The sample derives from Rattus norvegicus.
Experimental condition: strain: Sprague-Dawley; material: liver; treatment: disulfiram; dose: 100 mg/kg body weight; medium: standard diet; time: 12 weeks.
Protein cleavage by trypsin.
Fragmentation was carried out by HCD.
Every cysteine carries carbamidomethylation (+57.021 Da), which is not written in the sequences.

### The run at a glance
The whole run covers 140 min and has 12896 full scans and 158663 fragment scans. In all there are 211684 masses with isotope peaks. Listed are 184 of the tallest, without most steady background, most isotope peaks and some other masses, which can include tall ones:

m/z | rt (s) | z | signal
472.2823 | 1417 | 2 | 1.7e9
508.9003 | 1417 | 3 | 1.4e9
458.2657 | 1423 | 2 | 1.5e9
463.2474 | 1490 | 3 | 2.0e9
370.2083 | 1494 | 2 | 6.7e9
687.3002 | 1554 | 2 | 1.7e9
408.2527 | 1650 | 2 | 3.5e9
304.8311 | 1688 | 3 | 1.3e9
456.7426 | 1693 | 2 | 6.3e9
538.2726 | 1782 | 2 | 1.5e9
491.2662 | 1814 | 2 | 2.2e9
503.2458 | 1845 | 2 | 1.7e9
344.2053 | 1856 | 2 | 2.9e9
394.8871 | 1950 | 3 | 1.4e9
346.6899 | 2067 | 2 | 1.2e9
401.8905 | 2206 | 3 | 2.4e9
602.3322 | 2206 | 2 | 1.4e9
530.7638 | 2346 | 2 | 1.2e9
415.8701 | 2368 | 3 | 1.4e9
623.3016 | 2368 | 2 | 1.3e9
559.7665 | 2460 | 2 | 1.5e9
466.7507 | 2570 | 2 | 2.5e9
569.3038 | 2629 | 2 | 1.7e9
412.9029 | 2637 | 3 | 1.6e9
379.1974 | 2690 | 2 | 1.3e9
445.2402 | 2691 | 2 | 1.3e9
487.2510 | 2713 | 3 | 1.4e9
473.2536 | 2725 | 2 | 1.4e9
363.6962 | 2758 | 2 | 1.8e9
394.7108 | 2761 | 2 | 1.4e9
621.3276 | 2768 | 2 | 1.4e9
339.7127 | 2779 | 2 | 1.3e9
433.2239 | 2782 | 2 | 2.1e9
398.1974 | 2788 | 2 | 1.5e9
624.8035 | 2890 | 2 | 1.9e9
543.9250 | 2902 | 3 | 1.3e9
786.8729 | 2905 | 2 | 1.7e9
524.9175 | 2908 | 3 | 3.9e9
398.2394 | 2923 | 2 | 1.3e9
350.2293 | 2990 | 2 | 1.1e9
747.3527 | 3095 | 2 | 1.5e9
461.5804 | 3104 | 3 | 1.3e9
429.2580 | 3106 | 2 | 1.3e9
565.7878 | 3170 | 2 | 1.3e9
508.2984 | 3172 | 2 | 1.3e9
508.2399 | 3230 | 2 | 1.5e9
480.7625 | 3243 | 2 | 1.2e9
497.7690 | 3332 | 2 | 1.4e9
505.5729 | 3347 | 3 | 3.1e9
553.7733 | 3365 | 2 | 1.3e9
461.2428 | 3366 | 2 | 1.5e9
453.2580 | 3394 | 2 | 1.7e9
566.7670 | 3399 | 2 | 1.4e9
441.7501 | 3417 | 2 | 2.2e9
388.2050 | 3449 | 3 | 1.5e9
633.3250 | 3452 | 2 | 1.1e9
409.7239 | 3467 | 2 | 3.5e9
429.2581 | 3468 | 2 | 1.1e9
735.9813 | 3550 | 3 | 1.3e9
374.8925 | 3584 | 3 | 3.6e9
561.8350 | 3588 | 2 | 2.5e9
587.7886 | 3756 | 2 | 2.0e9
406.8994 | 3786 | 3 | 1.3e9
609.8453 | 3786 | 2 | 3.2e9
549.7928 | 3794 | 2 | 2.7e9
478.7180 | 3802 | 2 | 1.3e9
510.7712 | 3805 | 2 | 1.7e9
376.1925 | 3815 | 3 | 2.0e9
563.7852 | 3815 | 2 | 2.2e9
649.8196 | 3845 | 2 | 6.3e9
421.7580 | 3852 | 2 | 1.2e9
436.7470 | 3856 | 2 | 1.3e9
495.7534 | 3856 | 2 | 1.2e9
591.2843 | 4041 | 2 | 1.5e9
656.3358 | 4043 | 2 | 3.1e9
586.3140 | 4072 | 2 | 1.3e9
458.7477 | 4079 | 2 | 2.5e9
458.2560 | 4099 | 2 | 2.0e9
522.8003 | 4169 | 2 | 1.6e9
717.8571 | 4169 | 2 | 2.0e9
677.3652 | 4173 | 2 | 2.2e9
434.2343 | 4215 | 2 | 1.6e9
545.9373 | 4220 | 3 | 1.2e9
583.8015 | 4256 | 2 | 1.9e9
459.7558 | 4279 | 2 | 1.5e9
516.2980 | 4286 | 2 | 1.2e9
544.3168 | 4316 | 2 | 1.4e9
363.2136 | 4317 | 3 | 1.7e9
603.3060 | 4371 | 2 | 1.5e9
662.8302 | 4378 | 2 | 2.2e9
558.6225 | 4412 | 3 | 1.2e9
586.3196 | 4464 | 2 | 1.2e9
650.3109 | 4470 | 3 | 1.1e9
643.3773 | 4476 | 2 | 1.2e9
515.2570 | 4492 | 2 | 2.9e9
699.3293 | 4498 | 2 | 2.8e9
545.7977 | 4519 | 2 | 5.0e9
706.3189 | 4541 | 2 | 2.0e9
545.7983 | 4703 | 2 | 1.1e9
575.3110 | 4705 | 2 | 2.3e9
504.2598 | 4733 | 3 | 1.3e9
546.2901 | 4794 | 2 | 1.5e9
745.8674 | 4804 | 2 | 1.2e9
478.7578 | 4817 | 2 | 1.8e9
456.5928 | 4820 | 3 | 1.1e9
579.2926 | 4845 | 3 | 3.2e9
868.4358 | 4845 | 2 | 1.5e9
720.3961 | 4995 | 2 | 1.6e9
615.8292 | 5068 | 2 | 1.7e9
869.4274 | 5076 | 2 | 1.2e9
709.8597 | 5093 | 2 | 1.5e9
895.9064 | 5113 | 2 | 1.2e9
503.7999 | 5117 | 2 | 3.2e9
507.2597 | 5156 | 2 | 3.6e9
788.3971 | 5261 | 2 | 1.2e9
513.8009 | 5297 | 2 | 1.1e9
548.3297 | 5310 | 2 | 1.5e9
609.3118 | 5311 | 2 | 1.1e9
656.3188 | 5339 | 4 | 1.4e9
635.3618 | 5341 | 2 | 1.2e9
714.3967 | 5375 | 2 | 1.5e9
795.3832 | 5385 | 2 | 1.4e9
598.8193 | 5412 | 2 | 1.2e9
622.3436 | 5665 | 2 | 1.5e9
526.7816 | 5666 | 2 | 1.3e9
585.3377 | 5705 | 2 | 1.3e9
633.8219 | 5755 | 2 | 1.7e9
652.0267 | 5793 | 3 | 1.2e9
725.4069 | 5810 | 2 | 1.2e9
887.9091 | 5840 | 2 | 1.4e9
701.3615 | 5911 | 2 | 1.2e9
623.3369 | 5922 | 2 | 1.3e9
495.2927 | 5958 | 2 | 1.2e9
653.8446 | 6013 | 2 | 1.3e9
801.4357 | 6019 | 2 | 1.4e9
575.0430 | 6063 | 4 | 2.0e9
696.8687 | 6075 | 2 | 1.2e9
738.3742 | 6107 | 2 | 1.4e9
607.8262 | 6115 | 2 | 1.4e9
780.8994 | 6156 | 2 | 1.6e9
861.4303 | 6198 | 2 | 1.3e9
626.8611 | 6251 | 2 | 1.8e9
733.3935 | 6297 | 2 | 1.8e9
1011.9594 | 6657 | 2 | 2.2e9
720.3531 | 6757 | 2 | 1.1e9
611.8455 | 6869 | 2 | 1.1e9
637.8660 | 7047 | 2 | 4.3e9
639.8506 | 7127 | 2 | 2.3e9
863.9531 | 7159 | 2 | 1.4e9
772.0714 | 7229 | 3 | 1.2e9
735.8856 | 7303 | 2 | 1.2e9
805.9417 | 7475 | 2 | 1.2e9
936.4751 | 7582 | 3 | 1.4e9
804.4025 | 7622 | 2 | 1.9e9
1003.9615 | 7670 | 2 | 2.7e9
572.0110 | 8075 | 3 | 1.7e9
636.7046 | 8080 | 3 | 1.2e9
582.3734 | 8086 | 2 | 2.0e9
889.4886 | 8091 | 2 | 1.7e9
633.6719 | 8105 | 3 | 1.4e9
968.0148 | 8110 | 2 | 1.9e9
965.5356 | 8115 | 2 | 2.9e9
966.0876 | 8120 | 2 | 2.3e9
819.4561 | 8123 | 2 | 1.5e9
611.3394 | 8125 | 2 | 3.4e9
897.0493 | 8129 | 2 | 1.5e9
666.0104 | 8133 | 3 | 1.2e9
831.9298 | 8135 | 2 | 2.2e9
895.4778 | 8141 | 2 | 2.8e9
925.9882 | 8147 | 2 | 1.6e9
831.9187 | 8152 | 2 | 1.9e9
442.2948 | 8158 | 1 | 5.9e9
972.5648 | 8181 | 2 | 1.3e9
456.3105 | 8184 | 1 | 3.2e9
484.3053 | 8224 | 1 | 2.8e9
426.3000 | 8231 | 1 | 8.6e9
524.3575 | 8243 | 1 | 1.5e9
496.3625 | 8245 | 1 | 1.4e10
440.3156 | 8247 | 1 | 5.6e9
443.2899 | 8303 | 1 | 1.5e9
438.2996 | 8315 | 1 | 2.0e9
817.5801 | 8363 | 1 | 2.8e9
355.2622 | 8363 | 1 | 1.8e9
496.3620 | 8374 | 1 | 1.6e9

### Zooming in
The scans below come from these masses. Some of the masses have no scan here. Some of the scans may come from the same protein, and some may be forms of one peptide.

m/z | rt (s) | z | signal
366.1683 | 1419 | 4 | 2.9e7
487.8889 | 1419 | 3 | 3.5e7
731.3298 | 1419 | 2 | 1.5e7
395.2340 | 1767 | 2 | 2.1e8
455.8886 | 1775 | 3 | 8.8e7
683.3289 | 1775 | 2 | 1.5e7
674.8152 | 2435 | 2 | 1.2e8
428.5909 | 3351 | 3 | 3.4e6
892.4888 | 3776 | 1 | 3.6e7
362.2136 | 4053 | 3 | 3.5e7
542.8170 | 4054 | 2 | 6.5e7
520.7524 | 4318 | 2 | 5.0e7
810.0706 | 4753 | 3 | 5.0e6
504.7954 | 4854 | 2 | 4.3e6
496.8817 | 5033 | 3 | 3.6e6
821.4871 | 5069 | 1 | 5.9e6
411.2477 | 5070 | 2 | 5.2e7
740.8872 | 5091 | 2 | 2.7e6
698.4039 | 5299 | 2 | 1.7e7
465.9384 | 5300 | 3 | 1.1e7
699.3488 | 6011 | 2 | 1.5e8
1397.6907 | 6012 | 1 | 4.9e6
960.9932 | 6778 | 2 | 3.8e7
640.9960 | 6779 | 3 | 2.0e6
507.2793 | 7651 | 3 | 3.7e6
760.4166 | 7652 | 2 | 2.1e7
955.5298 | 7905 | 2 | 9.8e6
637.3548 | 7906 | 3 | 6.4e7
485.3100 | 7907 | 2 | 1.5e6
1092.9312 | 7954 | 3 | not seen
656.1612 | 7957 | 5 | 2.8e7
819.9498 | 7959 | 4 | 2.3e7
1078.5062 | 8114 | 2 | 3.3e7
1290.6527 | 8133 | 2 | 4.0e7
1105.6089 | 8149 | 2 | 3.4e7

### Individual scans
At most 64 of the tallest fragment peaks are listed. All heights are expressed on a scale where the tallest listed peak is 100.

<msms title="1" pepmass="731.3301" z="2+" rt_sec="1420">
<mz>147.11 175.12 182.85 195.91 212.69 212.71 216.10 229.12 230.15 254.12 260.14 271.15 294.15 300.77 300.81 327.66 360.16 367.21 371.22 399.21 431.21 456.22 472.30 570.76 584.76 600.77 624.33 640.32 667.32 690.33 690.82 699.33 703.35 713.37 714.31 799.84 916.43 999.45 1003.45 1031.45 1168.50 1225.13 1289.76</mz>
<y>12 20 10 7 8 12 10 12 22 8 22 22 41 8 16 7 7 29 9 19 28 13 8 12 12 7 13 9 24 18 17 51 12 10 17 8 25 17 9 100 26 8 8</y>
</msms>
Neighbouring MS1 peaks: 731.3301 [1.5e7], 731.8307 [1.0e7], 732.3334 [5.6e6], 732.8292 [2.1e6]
Assigned peaks: 147.11 y1 | 294.15 y2 | 431.21 y3 | 271.15 b2 | 399.21 b3 | 624.33 b5 | 916.43 b7 | 1031.45 b8 | 1168.50 b9 | 584.76 b9^2 | 230.15 y2-64 | 367.21 y3-64 | 999.45 y8-64 | 254.12 b2-17 | 371.22 a3 | 1003.45 a8 | 699.33 parent-64^2
Assignment: NRQPQYEDHM(+15.99)K
Confidence: 99%
From: Cytochrome P450 2A2 (Cyp2a2, P15149) (or a close relative)

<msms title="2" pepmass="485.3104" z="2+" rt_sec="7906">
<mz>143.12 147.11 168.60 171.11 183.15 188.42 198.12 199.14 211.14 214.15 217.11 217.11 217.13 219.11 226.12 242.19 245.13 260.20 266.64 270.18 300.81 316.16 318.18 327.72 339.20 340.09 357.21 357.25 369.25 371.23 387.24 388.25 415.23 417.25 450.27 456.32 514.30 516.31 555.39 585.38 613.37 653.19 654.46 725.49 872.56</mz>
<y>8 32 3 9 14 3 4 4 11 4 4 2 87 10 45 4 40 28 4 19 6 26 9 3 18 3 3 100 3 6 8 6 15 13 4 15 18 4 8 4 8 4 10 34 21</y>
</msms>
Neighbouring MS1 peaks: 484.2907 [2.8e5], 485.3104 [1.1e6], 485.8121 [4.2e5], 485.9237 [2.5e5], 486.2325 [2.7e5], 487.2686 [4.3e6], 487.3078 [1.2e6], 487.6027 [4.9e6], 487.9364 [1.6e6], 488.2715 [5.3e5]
Assigned peaks: 147.11 y1 | 260.20 y2 | 357.25 y3 | 456.32 y4 | 555.39 y5 | 654.46 y6 | 725.49 y7 | 872.56 y8 | 245.13 b2 | 316.16 b3 | 415.23 b4 | 514.30 b5 | 613.37 b6 | 242.19 y2-18 | 217.13 a2 | 387.24 a4 | 143.12 internal AV-28 | 171.11 internal AV | 183.15 internal PL-28 | 199.14 internal VV | 211.14 internal PL | 219.11 internal FA | 270.18 internal AVV | 318.18 internal FAV | 369.25 internal AVVV | 417.25 internal FAVV
Assignment: PFAVVVPLK
Confidence: 99%
From: Beta-2-glycoprotein 1 (Apoh, A6HK92)

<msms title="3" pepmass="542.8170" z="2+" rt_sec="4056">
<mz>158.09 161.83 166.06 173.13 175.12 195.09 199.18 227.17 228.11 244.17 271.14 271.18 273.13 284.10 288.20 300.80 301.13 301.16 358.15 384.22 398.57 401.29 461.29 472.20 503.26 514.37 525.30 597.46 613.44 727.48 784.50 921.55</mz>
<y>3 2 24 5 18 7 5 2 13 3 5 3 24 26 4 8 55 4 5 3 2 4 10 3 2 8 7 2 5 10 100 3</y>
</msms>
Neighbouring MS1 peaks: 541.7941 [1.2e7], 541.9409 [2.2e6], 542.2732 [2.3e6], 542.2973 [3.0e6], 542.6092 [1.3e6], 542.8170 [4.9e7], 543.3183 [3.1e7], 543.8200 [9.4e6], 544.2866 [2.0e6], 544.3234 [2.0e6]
Assigned peaks: 175.12 y1 | 288.20 y2 | 401.29 y3 | 514.37 y4 | 613.44 y5 | 727.48 y6 | 784.50 y7 | 921.55 y8 | 461.29 y8^2 | 301.13 b2 | 358.15 b3 | 472.20 b4 | 158.09 y1-17 | 271.18 y2-17 | 273.13 a2 | 195.09 internal HG | 199.18 internal IL-28 | 227.17 internal IL | 271.14 internal GNV | 384.22 internal GNVI
Assignment: YHGNVILLR
Confidence: 99%
From: Fatty acid synthase (Fasn, P12785)

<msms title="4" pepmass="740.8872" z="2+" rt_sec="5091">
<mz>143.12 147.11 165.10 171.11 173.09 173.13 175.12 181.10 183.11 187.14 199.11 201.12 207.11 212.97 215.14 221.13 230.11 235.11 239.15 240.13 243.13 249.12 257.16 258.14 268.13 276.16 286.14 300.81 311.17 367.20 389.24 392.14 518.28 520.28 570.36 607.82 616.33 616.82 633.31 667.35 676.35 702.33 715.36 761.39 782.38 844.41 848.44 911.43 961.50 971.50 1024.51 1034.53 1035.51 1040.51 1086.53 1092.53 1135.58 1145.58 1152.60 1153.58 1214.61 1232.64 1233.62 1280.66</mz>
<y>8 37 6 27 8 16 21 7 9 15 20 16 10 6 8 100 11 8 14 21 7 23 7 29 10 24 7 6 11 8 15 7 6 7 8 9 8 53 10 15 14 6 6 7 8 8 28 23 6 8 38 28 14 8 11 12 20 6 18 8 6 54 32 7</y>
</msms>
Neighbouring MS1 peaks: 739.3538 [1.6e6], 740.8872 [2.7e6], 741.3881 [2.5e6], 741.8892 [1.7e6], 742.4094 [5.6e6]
Assigned peaks: 147.11 y1 | 276.16 y2 | 389.24 y3 | 520.28 y4 | 667.35 y5 | 782.38 y6 | 911.43 y7 | 1024.51 y8 | 1152.60 y9 | 1280.66 y10 | 201.12 b2 | 570.36 b5 | 961.50 b8 | 1092.53 b9 | 258.14 y2-18 | 1135.58 y9-17 | 183.11 b2-18 | 311.17 b3-18 | 173.13 a2 | 392.14 internal EDF
Assignment: VTQKLEDFMIEK
Confidence: 99%
From: Cytochrome P450 2A2 (Cyp2a2, P15149) (or a close relative)

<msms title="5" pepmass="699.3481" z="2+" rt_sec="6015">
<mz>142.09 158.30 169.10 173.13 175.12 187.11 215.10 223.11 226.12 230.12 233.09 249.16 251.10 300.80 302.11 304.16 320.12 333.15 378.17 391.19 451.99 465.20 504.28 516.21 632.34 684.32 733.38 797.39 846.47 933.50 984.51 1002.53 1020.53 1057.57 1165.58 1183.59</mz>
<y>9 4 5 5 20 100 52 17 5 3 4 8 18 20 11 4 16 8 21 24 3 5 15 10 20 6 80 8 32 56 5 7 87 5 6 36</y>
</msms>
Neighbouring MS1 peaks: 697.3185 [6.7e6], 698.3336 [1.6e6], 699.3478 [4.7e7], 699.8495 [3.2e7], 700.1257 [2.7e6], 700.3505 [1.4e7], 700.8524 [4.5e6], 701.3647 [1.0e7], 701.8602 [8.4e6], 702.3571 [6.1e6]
Assigned peaks: 175.12 y1 | 304.16 y2 | 391.19 y3 | 504.28 y4 | 632.34 y5 | 733.38 y6 | 846.47 y7 | 933.50 y8 | 1020.53 y9 | 1183.59 y10 | 215.10 b2 | 378.17 b3 | 465.20 b4 | 1002.53 y9-18 | 1165.58 y10-18 | 187.11 a2 | 223.11 internal YS-28 | 230.12 internal TQ | 233.09 internal YS-18 | 251.10 internal YS
Assignment: DVYSSITQLSER
Confidence: 99%
From: Cytochrome P450 2A2 (Cyp2a2, P15149) (or a close relative)

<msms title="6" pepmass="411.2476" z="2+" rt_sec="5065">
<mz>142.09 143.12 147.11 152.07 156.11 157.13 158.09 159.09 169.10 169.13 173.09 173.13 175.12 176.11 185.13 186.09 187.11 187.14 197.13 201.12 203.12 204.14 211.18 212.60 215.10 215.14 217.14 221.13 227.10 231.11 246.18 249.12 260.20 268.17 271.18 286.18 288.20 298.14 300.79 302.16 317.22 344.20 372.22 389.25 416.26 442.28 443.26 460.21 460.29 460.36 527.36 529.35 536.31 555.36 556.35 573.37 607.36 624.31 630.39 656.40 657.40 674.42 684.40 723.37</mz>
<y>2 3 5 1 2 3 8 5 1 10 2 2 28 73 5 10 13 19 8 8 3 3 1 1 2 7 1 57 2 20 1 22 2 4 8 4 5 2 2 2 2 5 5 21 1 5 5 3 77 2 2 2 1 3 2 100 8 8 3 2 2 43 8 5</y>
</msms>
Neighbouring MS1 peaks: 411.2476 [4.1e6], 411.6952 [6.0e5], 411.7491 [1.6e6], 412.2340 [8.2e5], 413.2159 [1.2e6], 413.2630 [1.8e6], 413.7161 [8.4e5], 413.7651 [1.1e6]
Assigned peaks: 175.12 y1 | 288.20 y2 | 389.25 y3 | 460.29 y4 | 573.37 y5 | 674.42 y6 | 249.12 b2 | 158.09 y1-17 | 271.18 y2-17 | 372.22 y3-17 | 442.28 y4-18 | 443.26 y4-17 | 555.36 y5-18 | 556.35 y5-17 | 231.11 b2-18 | 344.20 b3-18 | 221.13 a2 | 157.13 internal IA-28 | 173.09 internal AT | 185.13 internal IA | 187.14 internal TI-28 | 197.13 internal TI-18 | 215.14 internal TI | 268.17 internal TIA-18 | 286.18 internal TIA
Assignment: FTIATLR
Confidence: 99%
From: Cytochrome P450 2A2 (Cyp2a2, P15149)

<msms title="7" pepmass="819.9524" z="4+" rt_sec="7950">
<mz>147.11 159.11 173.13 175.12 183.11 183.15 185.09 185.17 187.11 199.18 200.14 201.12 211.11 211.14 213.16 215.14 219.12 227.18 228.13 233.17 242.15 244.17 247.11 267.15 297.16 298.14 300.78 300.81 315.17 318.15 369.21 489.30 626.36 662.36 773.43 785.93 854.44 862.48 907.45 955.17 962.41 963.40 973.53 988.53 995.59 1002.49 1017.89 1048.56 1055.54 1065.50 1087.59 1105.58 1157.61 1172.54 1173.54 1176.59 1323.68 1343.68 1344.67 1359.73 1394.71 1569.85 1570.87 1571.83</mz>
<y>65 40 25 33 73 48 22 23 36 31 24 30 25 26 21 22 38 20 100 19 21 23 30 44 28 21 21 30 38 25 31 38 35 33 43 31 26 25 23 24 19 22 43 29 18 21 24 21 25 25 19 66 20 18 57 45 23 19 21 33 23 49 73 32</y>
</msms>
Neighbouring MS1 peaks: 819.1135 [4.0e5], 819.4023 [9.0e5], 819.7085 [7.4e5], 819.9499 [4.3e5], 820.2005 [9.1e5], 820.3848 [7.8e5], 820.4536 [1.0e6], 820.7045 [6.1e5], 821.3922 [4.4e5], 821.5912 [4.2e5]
Assigned peaks: 147.11 y1 | 489.30 y5 | 626.36 y6 | 773.43 y7 | 973.53 y9 | 1359.73 y13 | 1569.85 y15 | 955.17 y26^3 | 228.13 b2 | 315.17 b3 | 1570.87 b14 | 785.93 b14^2 | 201.12 y2-17 | 211.11 b2-17 | 297.16 b3-18 | 298.14 b3-17 | 200.14 a2
Assignment: LNSVQSSERPLFLVHPIEGSITVFHSLAAK
Confidence: 90%
From: Fatty acid synthase (Fasn, P12785)
Likely also present: M(+15.99)VAFAGWSLPVQYR [z=2] - 175.12 y1 | 247.11 b2 | 318.15 b3 | 862.48 y7 | 1048.56 y8 | 1105.58 y9 | 1323.68 y11

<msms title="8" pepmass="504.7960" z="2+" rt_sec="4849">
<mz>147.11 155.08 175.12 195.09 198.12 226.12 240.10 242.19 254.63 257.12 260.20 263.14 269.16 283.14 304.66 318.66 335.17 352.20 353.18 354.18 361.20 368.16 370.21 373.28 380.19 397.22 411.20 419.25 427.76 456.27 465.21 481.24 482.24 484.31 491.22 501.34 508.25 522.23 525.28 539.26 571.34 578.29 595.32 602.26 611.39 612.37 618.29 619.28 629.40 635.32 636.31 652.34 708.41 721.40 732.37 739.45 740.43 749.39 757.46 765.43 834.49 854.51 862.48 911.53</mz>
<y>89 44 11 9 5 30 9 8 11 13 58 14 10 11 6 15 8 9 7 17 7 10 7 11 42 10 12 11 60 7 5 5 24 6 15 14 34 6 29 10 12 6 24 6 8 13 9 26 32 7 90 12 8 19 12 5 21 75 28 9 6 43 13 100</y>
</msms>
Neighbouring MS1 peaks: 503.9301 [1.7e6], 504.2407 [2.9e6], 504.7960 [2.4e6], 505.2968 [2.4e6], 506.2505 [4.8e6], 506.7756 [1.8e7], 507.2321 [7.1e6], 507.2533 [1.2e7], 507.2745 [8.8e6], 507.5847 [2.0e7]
Assigned peaks: 147.11 y1 | 260.20 y2 | 373.28 y3 | 501.34 y4 | 629.40 y5 | 757.46 y6 | 854.51 y7 | 427.76 y7^2 | 911.53 y8 | 456.27 y8^2 | 155.08 b2 | 380.19 b4 | 508.25 b5 | 636.31 b6 | 749.39 b7 | 862.48 b8 | 242.19 y2-18 | 484.31 y4-17 | 612.37 y5-17 | 740.43 y6-17 | 419.25 y7-17^2 | 491.22 b5-17 | 618.29 b6-18 | 619.28 b6-17 | 732.37 b7-17 | 352.20 a4 | 721.40 a7 | 834.49 a8 | 198.12 internal PQ-28 | 226.12 internal PQ | 257.12 internal QQ | 283.14 internal GPQ | 354.18 internal PQQ | 370.21 internal QQI | 411.20 internal GPQQ | 482.24 internal PQQQ | 595.32 internal PQQQI | 708.41 internal PQQQII
Assignment: PGPQQQIIK
Confidence: 99%
From: Cytochrome P450 2A2 (Cyp2a2, P15149) (or a close relative)

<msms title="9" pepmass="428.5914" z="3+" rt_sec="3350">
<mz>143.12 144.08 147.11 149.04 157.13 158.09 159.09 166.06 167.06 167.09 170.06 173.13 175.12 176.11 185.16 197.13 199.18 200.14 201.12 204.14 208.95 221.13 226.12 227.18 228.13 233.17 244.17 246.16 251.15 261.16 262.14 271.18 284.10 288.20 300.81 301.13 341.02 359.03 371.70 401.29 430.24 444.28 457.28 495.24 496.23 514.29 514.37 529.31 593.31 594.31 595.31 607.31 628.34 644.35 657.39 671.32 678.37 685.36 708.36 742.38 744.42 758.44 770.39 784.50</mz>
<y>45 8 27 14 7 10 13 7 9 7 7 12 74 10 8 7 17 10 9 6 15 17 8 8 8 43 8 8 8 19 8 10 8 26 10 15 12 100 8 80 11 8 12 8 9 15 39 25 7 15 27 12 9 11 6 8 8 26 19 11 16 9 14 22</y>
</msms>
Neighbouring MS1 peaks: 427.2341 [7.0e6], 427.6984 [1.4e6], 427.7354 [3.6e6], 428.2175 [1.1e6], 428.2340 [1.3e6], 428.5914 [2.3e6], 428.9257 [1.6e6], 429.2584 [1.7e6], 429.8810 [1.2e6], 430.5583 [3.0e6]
Compared with scan 3, the neutral mass is about 199.13 Da heavier. Recurring here: that scan's y1, y2, y3, y4 and y7. Moved by the same mass: scan 3's b4 to 671.32 (b6 here).
Assigned peaks: 175.12 y1 | 288.20 y2 | 401.29 y3 | 514.37 y4 | 784.50 y7 | 200.14 b2 | 671.32 b6 | 770.39 b7 | 158.09 y1-17 | 271.18 y2-17
Assignment: AKYHGNVILLR
Confidence: 99%
From: Fatty acid synthase (Fasn, P12785)

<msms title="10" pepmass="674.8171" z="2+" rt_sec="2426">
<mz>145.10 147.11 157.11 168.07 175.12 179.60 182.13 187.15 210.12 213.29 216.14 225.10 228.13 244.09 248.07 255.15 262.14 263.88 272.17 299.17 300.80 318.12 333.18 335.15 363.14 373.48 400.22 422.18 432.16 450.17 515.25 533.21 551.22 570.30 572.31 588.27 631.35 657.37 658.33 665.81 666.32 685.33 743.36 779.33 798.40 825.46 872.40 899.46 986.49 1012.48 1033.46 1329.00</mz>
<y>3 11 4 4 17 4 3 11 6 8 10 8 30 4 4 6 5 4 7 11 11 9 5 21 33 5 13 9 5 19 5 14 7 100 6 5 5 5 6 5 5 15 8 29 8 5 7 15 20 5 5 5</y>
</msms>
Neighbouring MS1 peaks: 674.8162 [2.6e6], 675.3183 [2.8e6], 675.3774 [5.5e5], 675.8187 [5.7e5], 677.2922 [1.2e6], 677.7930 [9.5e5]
Assigned peaks: 175.12 y1 | 272.17 y2 | 570.30 y5 | 685.33 y6 | 798.40 y7 | 899.46 y8 | 986.49 y9 | 363.14 b3 | 450.17 b4 | 551.22 b5 | 779.33 b7 | 157.11 y1-18 | 255.15 y2-17 | 432.16 b4-18 | 533.21 b5-18 | 335.15 a3 | 422.18 a4 | 665.81 parent-18^2 | 225.10 internal HS
Assignment: (-17.03)-QNHSTLDPNSPR
Confidence: 99%
From: Cytochrome P450 2A2 (Cyp2a2, P15149) (or a close relative)

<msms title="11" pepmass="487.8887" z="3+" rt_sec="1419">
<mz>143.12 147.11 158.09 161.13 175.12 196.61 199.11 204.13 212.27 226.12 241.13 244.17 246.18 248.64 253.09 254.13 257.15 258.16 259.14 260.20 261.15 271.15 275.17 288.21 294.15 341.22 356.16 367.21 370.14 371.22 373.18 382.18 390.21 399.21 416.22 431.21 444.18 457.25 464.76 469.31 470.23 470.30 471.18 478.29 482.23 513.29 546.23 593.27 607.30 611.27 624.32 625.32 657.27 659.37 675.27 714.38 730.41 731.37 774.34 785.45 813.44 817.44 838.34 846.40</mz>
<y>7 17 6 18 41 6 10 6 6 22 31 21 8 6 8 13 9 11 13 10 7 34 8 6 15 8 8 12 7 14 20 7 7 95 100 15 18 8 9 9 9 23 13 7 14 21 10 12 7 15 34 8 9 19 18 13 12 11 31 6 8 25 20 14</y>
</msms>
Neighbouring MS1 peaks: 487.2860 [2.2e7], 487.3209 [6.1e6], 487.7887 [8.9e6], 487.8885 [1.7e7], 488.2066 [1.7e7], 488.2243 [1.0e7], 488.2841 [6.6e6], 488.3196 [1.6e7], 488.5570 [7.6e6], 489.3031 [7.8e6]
Same neutral mass as scan 1, at another charge and at about the same time. Recurring here: that scan's b2, b3, b5, y1, y2 and y3.
Assigned peaks: 147.11 y1 | 294.15 y2 | 431.21 y3 | 546.23 y4 | 675.27 y5 | 838.34 y6 | 271.15 b2 | 399.21 b3 | 248.64 b4^2 | 624.32 b5 | 367.21 y3-64 | 482.23 y4-64 | 611.27 y5-64 | 657.27 y5-18 | 774.34 y6-64 | 254.13 b2-17 | 382.18 b3-17 | 607.30 b5-17 | 371.22 a3
Assignment: NRQPQYEDHM(+15.99)K
Confidence: 99%
From: Cytochrome P450 2A2 (Cyp2a2, P15149) (or a close relative)

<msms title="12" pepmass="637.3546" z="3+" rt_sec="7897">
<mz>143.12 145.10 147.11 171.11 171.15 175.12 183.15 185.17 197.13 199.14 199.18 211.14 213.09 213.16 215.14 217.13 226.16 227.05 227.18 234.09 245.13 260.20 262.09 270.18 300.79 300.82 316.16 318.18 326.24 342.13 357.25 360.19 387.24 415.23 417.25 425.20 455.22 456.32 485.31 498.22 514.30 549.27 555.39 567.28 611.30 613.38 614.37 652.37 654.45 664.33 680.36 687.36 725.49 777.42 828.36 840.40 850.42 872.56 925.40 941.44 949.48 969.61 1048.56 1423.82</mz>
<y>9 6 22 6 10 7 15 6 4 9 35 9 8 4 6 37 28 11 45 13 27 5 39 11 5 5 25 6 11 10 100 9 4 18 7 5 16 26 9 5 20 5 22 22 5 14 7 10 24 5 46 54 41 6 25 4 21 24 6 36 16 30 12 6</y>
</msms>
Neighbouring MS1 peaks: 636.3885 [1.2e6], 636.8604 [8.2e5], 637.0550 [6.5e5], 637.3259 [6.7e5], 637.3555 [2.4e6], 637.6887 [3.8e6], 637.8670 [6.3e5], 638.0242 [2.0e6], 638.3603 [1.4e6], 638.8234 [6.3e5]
Relative to scan 2, the neutral mass is about 940.44 Da heavier. The two peak together, so the shorter may have broken off the longer in the ion source. Recurring here: that scan's y1, y2, y3, y4, y5, y6, y7 and y8.
Assigned peaks: 147.11 y1 | 260.20 y2 | 357.25 y3 | 456.32 y4 | 555.39 y5 | 654.45 y6 | 725.49 y7 | 872.56 y8 | 969.61 y9 | 485.31 y9^2 | 1423.82 y13 | 262.09 b2 | 828.36 b7 | 941.44 b8 | 234.09 a2 | 270.18 internal AVV | 316.16 internal PFA | 318.18 internal FAV | 342.13 internal PDE | 415.23 internal PFAV | 417.25 internal FAVV | 455.22 internal PDEL | 514.30 internal PFAVV | 567.28 internal PKPDE | 680.36 internal PKPDEL
Assignment: TCPKPDELPFAVVVPLK
Confidence: 99%
From: Beta-2-glycoprotein 1 (Apoh, A6HK92)

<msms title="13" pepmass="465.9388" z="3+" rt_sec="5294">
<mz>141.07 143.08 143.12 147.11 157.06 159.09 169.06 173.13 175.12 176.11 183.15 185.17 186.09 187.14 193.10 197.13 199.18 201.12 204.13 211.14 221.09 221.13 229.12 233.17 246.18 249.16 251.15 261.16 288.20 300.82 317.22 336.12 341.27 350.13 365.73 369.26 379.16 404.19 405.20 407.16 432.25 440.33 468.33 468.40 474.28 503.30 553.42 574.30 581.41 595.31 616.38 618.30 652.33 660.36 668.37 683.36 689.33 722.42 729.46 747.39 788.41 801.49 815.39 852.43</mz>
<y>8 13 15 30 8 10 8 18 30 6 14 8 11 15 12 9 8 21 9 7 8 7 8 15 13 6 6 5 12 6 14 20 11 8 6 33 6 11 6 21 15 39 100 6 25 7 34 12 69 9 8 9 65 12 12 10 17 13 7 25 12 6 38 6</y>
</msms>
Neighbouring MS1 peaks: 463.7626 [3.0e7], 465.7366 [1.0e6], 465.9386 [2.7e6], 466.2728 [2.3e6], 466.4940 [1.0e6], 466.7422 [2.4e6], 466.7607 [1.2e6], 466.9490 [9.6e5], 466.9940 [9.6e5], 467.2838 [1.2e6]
Assigned peaks: 147.11 y1 | 246.18 y2 | 317.22 y3 | 432.25 y4 | 595.31 y5 | 652.33 y6 | 815.39 y7 | 369.26 b3 | 468.33 b4 | 581.41 b5 | 801.49 b7 | 341.27 a3 | 440.33 a4 | 553.42 a5 | 193.10 internal YG-28 | 221.09 internal YG | 336.12 internal GYD | 350.13 internal YDA | 407.16 internal GYDA
Assignment: RIVVLYGYDAVK
Confidence: 99%
From: Cytochrome P450 2A2 (Cyp2a2, P15149)

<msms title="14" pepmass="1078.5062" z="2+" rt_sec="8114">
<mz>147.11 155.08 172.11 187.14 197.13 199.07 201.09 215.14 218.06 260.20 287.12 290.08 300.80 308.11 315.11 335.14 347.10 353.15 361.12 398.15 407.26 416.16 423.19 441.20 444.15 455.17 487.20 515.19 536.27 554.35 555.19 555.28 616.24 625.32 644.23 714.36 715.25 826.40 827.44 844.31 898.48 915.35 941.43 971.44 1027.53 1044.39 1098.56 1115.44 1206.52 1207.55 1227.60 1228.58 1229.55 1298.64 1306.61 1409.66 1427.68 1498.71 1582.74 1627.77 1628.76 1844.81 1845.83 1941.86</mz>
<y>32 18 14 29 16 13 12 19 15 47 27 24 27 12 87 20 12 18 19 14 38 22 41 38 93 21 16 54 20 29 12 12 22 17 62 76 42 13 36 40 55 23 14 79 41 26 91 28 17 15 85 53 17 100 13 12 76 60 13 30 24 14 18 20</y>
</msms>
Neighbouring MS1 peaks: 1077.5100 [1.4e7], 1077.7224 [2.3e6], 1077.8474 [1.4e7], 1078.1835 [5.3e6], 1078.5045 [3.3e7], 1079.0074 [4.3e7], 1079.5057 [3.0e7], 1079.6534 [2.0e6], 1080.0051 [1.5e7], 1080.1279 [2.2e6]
Assigned peaks: 147.11 y1 | 260.20 y2 | 407.26 y3 | 714.36 y5 | 827.44 y6 | 898.48 y7 | 1027.53 y8 | 1098.56 y9 | 1227.60 y10 | 1298.64 y11 | 1427.68 y12 | 1498.71 y13 | 1627.77 y14 | 1844.81 y16 | 1941.86 y17 | 971.44 y17^2 | 215.14 b2 | 1409.66 y12-18 | 197.13 b2-18 | 187.14 a2 | 155.08 internal PG | 201.09 internal EA | 218.06 internal GC | 290.08 internal CE | 308.11 internal CF | 315.11 internal PGC | 347.10 internal GCE | 361.12 internal CEA | 416.16 internal TPGC | 444.15 internal PGCE | 455.17 internal CFF | 515.19 internal PGCEA | 644.23 internal PGCEAE | 1845.83 y16 iso1
Assignment: LTPGCEAEAEAEAICFFIK
Confidence: 99%
From: Fatty acid synthase (Fasn, P12785)

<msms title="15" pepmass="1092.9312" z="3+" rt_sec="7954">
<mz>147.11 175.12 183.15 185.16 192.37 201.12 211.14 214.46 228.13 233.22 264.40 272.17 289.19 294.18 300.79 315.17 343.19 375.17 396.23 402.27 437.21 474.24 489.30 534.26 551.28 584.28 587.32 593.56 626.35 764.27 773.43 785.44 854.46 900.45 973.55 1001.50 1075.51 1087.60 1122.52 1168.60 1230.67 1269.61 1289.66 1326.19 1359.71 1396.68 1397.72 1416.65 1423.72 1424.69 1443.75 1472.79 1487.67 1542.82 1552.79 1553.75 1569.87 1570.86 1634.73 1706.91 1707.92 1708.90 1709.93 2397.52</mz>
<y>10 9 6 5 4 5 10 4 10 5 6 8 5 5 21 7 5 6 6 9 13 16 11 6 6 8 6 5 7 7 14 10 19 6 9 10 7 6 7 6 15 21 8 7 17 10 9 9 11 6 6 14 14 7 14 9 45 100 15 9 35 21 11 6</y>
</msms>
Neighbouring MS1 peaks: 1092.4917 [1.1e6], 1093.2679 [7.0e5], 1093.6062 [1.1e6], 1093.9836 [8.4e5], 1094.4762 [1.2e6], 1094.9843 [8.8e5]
Same neutral mass as scan 7, at another charge and at about the same time. Recurring here: that scan's b14, y1, y5, y6, y7, y9, y13 and y15.
Assigned peaks: 147.11 y1 | 289.19 y3 | 402.27 y4 | 489.30 y5 | 626.35 y6 | 773.43 y7 | 973.55 y9 | 1230.67 y12 | 1359.71 y13 | 1472.79 y14 | 1569.87 y15 | 785.44 y15^2 | 1706.91 y16 | 228.13 b2 | 315.17 b3 | 1001.50 b9 | 1570.86 b14 | 1707.92 b15 | 854.46 b15^2 | 1326.19 b24^2 | 201.12 y2-17 | 396.23 b4-18 | 183.15 internal PL-28 | 211.14 internal PL
Assignment: LNSVQSSERPLFLVHPIEGSITVFHSLAAK
Confidence: 99%
From: Fatty acid synthase (Fasn, P12785)

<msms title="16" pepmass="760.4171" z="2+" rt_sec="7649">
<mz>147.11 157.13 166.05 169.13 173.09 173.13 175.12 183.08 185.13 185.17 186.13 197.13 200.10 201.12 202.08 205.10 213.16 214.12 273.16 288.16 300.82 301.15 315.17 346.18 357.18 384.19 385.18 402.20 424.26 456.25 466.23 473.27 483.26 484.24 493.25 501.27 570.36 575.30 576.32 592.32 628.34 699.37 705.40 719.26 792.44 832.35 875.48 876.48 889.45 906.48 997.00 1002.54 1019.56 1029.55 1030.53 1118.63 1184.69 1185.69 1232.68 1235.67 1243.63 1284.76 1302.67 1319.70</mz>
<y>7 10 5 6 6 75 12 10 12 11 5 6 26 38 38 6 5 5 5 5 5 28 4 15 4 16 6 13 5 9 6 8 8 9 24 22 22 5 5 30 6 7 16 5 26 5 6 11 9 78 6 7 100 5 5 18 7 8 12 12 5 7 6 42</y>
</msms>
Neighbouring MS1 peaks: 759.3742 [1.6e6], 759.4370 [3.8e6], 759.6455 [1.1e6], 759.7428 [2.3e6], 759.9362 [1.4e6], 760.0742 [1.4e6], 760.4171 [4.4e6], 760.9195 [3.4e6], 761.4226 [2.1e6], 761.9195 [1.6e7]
Assigned peaks: 175.12 y1 | 346.18 y3 | 493.25 y4 | 592.32 y5 | 705.40 y6 | 792.44 y7 | 906.48 y8 | 1019.56 y9 | 1118.63 y10 | 1232.68 y11 | 1319.70 y12 | 201.12 b2 | 288.16 b3 | 402.20 b4 | 501.27 b5 | 889.45 y8-17 | 1002.54 y9-17 | 1302.67 y12-17 | 384.19 b4-18 | 385.18 b4-17 | 483.26 b5-18 | 484.24 b5-17 | 173.13 a2 | 185.17 internal VI-28 | 202.08 internal SN | 205.10 internal FG | 213.16 internal VI | 214.12 internal NV | 301.15 internal VSN | 315.17 internal INS
Assignment: TVSNVINSIVFGNR
Confidence: 99%
From: Cytochrome P450 2A2 (Cyp2a2, P15149)

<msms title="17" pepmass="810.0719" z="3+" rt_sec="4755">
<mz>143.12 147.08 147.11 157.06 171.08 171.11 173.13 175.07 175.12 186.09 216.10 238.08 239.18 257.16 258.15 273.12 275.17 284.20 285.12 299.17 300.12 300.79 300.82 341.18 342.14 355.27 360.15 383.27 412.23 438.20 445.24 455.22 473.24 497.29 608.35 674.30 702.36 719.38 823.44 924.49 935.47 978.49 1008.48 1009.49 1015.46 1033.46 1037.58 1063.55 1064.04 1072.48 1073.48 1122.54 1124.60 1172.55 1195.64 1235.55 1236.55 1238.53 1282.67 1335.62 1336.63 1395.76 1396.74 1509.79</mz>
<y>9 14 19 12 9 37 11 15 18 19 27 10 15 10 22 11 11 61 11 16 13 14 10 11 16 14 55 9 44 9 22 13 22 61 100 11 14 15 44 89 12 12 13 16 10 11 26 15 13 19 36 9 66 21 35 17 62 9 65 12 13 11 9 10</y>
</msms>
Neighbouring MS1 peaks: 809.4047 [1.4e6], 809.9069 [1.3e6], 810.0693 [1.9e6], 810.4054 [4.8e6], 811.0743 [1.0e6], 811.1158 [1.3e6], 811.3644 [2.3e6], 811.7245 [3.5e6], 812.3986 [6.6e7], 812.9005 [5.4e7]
Assigned peaks: 147.11 y1 | 275.17 y2 | 412.23 y3 | 608.35 y5 | 823.44 y7 | 924.49 y8 | 1037.58 y9 | 1124.60 y10 | 1195.64 y11 | 1282.67 y12 | 1395.76 y13 | 1509.79 y14 | 978.49 y18^2 | 175.07 b2 | 360.15 b4 | 473.24 b5 | 257.16 y2-18 | 258.15 y2-17 | 719.38 y6-17 | 157.06 b2-18 | 285.12 b3-18 | 342.14 b4-18 | 455.22 b5-18 | 147.08 a2 | 445.24 a5 | 186.09 internal QG | 216.10 internal SQ | 273.12 internal SQG | 299.17 internal QGL
Assignment: SSQGLSTEENLSASITSQPVHQK
Confidence: 99%
From: Transmembrane anterior posterior transformation 1 (Tapt1, A0A8I6A632)
Likely also present: VALVYGQM(+15.99)NEPPGAR [z=2] - 171.11 b2 | 175.12 y1 | 284.20 b3 | 383.27 b4 | 1015.46 y9 | 1072.48 y10 | 1235.55 y11

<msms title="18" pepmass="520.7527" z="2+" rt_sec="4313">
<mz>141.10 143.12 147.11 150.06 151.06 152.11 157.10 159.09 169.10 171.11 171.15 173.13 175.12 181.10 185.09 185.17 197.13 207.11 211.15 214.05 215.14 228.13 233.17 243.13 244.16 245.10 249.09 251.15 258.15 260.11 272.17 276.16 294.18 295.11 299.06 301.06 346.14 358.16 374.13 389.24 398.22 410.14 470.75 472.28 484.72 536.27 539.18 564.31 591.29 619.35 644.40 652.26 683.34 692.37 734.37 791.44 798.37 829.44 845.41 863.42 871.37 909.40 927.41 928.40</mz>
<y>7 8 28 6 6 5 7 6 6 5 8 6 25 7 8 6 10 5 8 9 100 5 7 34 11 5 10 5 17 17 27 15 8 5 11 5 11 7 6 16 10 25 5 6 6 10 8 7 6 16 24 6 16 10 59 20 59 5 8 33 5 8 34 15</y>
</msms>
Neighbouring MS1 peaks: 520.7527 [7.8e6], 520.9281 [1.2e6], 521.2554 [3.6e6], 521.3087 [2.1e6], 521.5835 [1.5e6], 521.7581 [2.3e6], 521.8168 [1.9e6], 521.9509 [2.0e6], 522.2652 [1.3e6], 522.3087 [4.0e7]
Compared with scan 4, this peptide measures about 440.27 Da lighter. The peaks in common include scan 4's y1, y2 and y3. Moved by the same mass: that scan's b9 to 652.26 (b5 here).
Assigned peaks: 147.11 y1 | 276.16 y2 | 389.24 y3 | 536.27 y4 | 683.34 y5 | 798.37 y6 | 927.41 y7 | 243.13 b2 | 358.16 b3 | 652.26 b5 | 258.15 y2-18 | 472.28 y4-64 | 619.35 y5-64 | 734.37 y6-64 | 863.42 y7-64 | 909.40 y7-18 | 215.14 a2 | 410.14 internal DFM(+15.99) | 539.18 internal EDFM(+15.99)
Assignment: LEDFM(+15.99)IEK
Confidence: 99%
From: Cytochrome P450 2A2 (Cyp2a2, P15149) (or a close relative)

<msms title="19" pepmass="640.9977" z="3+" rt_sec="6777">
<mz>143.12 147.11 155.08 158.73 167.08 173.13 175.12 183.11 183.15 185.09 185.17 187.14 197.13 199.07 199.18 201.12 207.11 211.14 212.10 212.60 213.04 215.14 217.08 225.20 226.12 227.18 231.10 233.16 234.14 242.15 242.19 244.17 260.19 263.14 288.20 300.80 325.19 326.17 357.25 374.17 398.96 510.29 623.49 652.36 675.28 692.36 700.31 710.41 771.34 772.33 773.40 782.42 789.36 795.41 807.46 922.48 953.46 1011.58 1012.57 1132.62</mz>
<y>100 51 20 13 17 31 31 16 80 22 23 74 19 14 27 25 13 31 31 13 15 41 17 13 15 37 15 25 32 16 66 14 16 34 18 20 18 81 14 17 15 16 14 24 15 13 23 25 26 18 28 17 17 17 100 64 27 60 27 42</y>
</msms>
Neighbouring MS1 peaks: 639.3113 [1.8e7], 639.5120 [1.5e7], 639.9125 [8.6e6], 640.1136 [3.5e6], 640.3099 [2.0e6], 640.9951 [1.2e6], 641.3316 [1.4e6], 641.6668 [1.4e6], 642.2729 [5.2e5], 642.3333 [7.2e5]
Assigned peaks: 147.11 y1 | 234.14 y2 | 510.29 y4 | 710.41 y6 | 807.46 y7 | 922.48 y8 | 1132.62 y10 | 215.14 b2 | 789.36 b8 | 197.13 b2-18 | 325.19 b3-18 | 326.17 b3-17 | 700.31 b7-18 | 771.34 b8-18 | 772.33 b8-17 | 187.14 a2 | 226.12 internal GAP
Assignment: TLQGTCGAPIDPSIYLSK
Confidence: 90%
From: Cytochrome P450 2A2 (Cyp2a2, P15149)

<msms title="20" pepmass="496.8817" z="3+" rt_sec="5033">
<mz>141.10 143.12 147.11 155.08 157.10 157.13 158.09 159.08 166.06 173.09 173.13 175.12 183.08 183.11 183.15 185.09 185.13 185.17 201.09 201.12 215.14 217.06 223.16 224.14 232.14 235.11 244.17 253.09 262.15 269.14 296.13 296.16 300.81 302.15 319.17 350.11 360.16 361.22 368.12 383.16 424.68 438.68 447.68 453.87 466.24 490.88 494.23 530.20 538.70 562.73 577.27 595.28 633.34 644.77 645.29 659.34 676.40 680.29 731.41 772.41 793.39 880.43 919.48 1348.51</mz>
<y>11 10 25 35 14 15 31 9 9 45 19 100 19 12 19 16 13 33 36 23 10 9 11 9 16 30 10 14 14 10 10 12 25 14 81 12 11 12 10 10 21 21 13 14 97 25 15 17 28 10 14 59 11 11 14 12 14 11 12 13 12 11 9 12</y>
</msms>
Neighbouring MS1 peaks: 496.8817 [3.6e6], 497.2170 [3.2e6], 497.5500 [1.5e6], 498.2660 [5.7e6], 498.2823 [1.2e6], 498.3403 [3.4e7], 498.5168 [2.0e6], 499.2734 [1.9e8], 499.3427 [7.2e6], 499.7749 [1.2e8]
Assigned peaks: 175.12 y1 | 232.14 y2 | 319.17 y3 | 466.24 y4 | 595.28 y5 | 538.70 y9^2 | 644.77 y11^2 | 680.29 y12^2 | 453.87 y12^3 | 201.09 b2 | 158.09 y1-17 | 302.15 y3-17 | 577.27 y5-18 | 530.20 y9-17^2 | 183.08 b2-18 | 296.16 b3-18 | 173.09 a2 | 490.88 parent-18^3 | 157.13 internal AL-28 | 185.13 internal AL | 235.11 internal FS
Assignment: EALVDQAEEFSGR with a calcium ion in place of two protons (+37.947 Da); the site is not settled
Confidence: 90%
From: Cytochrome P450 2A2 (Cyp2a2, P15149) (or a close relative)

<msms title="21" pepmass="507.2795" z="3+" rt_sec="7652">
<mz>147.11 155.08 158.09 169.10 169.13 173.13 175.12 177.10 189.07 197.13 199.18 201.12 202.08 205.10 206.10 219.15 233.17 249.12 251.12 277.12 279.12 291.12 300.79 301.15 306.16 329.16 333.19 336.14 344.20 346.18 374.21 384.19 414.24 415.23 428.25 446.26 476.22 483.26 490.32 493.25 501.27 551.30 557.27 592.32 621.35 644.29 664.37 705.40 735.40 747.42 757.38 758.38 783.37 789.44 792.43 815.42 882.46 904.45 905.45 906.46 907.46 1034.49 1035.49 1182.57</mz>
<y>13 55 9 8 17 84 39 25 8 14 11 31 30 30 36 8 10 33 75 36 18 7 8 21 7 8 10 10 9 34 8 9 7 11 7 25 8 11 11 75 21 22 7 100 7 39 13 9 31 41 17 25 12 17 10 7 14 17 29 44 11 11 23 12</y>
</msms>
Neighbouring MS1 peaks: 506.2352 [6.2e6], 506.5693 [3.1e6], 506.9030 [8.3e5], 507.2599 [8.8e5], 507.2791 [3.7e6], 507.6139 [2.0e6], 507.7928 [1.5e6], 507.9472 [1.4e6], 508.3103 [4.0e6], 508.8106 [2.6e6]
Same neutral mass as scan 16, in a different charge state and at about the same time. Recurring here: scan 16's b2, b5, y1, y3, y4, y5, y6 and y7.
Assigned peaks: 175.12 y1 | 346.18 y3 | 493.25 y4 | 592.32 y5 | 705.40 y6 | 792.43 y7 | 201.12 b2 | 501.27 b5 | 815.42 b8 | 158.09 y1-17 | 329.16 y3-17 | 476.22 y4-17 | 551.30 y10-17^2 | 384.19 b4-18 | 483.26 b5-18 | 173.13 a2 | 301.15 internal VSN | 414.24 internal SNVI | 428.25 internal INSI
Assignment: TVSNVINSIVFGNR
Confidence: 99%
From: Cytochrome P450 2A2 (Cyp2a2, P15149)

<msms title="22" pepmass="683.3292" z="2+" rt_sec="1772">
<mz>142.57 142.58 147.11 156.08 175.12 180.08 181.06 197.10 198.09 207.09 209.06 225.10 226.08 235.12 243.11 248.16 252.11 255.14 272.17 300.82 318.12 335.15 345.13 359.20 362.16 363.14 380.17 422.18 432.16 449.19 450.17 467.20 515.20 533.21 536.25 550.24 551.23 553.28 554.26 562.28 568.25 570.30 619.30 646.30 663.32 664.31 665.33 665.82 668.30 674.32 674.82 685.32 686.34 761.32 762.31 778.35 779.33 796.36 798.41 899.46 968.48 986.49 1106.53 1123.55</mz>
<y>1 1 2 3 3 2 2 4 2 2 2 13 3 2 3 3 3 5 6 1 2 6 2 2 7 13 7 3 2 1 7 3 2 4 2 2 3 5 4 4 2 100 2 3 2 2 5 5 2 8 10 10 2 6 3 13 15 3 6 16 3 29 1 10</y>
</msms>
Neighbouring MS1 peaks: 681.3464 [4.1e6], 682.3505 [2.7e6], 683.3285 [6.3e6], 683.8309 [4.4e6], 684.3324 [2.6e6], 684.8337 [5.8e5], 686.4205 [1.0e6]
Relative to scan 10, this peptide measures about 17.02 Da heavier. Shared peaks include that scan's y1, y2, y5, y6, y7, y8 and y9. Moved by the same mass: scan 10's b3 to 380.17, b4 to 467.20, b5 to 568.25, b7 to 796.36.
Assigned peaks: 175.12 y1 | 272.17 y2 | 359.20 y3 | 570.30 y5 | 685.32 y6 | 798.41 y7 | 899.46 y8 | 986.49 y9 | 1123.55 y10 | 562.28 y10^2 | 619.30 y11^2 | 243.11 b2 | 380.17 b3 | 467.20 b4 | 568.25 b5 | 796.36 b7 | 255.14 y2-17 | 553.28 y5-17 | 668.30 y6-17 | 968.48 y9-18 | 1106.53 y10-17 | 225.10 b2-18 | 226.08 b2-17 | 362.16 b3-18 | 363.14 b3-17 | 449.19 b4-18 | 450.17 b4-17 | 550.24 b5-18 | 551.23 b5-17 | 663.32 b6-18 | 664.31 b6-17 | 778.35 b7-18 | 779.33 b7-17 | 674.32 parent-18^2 | 674.82 parent-17^2 | 252.11 internal NH
Assignment: QNHSTLDPNSPR
Confidence: 99%
From: Cytochrome P450 2A2 (Cyp2a2, P15149) (or a close relative)

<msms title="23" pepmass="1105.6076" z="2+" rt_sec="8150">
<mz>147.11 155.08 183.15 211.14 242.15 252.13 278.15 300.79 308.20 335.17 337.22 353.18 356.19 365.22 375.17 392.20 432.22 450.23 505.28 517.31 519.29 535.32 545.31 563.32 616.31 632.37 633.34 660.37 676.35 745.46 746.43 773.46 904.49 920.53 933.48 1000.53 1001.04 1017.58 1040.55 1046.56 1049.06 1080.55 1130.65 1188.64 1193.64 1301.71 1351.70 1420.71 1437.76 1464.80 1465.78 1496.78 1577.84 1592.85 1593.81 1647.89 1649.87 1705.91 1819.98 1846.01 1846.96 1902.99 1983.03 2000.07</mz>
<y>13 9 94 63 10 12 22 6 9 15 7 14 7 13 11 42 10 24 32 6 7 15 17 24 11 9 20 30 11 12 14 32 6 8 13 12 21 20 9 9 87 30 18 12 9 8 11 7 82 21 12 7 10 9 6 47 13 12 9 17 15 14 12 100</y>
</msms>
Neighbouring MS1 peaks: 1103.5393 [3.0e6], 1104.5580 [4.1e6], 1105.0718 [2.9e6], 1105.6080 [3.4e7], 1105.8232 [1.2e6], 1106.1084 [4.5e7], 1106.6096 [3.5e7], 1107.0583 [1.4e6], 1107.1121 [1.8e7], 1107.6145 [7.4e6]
Assigned peaks: 147.11 y1 | 278.15 y2 | 392.20 y3 | 505.28 y4 | 633.34 y5 | 746.43 y6 | 1080.55 y9 | 1193.64 y10 | 1437.76 y12 | 1647.89 y14 | 1846.01 y16 | 1902.99 y17 | 2000.07 y18 | 1000.53 y18^2 | 1049.06 y19^2 | 211.14 b2 | 308.20 b3 | 365.22 b4 | 563.32 b6 | 660.37 b7 | 773.46 b8 | 1017.58 b10 | 1130.65 b11 | 1301.71 b13 | 1464.80 b14 | 1705.91 b16 | 375.17 y3-17 | 616.31 y5-17 | 1420.71 y12-17 | 1983.03 y18-17 | 1040.55 y19-17^2 | 545.31 b6-18 | 183.15 a2 | 337.22 a4 | 535.32 a6 | 632.37 a7 | 745.46 a8 | 155.08 internal PG | 242.15 internal LQ | 252.13 internal PPG | 353.18 internal PGPT | 356.19 internal QLN | 432.22 internal FIGN | 450.23 internal PPGPT | 1001.04 y18^2 iso1
Assignment: LPPGPTPLPFIGNYLQLNMK
Confidence: 99%
From: Cytochrome P450 2A2 (Cyp2a2, P15149)

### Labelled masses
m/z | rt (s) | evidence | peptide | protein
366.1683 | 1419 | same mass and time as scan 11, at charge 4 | NRQPQYEDHM(+15.99)K | Cyp2a2 (or a close relative)
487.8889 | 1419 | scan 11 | NRQPQYEDHM(+15.99)K | Cyp2a2 (or a close relative)
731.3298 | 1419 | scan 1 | NRQPQYEDHM(+15.99)K | Cyp2a2 (or a close relative)
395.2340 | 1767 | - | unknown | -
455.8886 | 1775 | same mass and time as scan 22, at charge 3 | QNHSTLDPNSPR | Cyp2a2 (or a close relative)
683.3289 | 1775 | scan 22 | QNHSTLDPNSPR | Cyp2a2 (or a close relative)
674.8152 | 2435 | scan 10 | (-17.03)-QNHSTLDPNSPR | Cyp2a2 (or a close relative)
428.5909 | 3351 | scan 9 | AKYHGNVILLR | Fasn
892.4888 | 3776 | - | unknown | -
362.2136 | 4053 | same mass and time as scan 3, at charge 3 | YHGNVILLR | Fasn
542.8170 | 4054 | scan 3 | YHGNVILLR | Fasn
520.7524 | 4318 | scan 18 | LEDFM(+15.99)IEK | Cyp2a2 (or a close relative)
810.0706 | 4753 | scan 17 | SSQGLSTEENLSASITSQPVHQK | Tapt1
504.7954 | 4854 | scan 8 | PGPQQQIIK | Cyp2a2 (or a close relative)
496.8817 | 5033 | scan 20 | EALVDQAEEFSGR + a calcium ion in place of two protons (+37.947 Da) (site open) | Cyp2a2 (or a close relative)
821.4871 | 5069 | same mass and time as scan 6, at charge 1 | FTIATLR | Cyp2a2
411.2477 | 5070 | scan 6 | FTIATLR | Cyp2a2
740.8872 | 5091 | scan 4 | VTQKLEDFMIEK | Cyp2a2 (or a close relative)
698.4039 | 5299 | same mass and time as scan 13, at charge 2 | RIVVLYGYDAVK | Cyp2a2
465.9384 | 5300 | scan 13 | RIVVLYGYDAVK | Cyp2a2
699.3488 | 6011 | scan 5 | DVYSSITQLSER | Cyp2a2 (or a close relative)
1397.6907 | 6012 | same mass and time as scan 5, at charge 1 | DVYSSITQLSER | Cyp2a2 (or a close relative)
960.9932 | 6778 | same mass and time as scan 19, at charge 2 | TLQGTCGAPIDPSIYLSK | Cyp2a2
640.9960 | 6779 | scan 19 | TLQGTCGAPIDPSIYLSK | Cyp2a2
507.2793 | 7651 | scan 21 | TVSNVINSIVFGNR | Cyp2a2
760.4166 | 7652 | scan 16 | TVSNVINSIVFGNR | Cyp2a2
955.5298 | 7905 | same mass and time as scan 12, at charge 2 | TCPKPDELPFAVVVPLK | Apoh
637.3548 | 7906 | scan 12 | TCPKPDELPFAVVVPLK | Apoh
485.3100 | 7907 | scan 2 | PFAVVVPLK | Apoh
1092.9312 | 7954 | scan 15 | LNSVQSSERPLFLVHPIEGSITVFHSLAAK | Fasn
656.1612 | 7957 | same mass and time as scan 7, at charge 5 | LNSVQSSERPLFLVHPIEGSITVFHSLAAK | Fasn
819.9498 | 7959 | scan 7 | LNSVQSSERPLFLVHPIEGSITVFHSLAAK | Fasn
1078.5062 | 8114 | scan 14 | LTPGCEAEAEAEAICFFIK | Fasn
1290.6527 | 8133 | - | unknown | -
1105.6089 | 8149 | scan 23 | LPPGPTPLPFIGNYLQLNMK | Cyp2a2

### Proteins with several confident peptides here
- Scans 1, 4, 5, 6, 8, 10, 11, 13, 16, 18, 19, 20, 21, 22 and 23: 12 peptides of Cytochrome P450 2A2 (Cyp2a2, P15149). These scans cover residues 32-63, 76-100, 129-135, 158-189, 230-250, 253-264 and 336-346 of its 492 residues. 7 of the peptides could also come from a close relative.
- Scans 2 and 12: 2 peptides of Beta-2-glycoprotein 1 (Apoh, A6HK92). These scans cover residues 22-38 of its 345 residues.
- Scans 3, 7, 9, 14 and 15: 4 peptides of Fatty acid synthase (Fasn, P12785). These scans cover residues 2228-2257, 2349-2367 and 2431-2441 of its 2505 residues.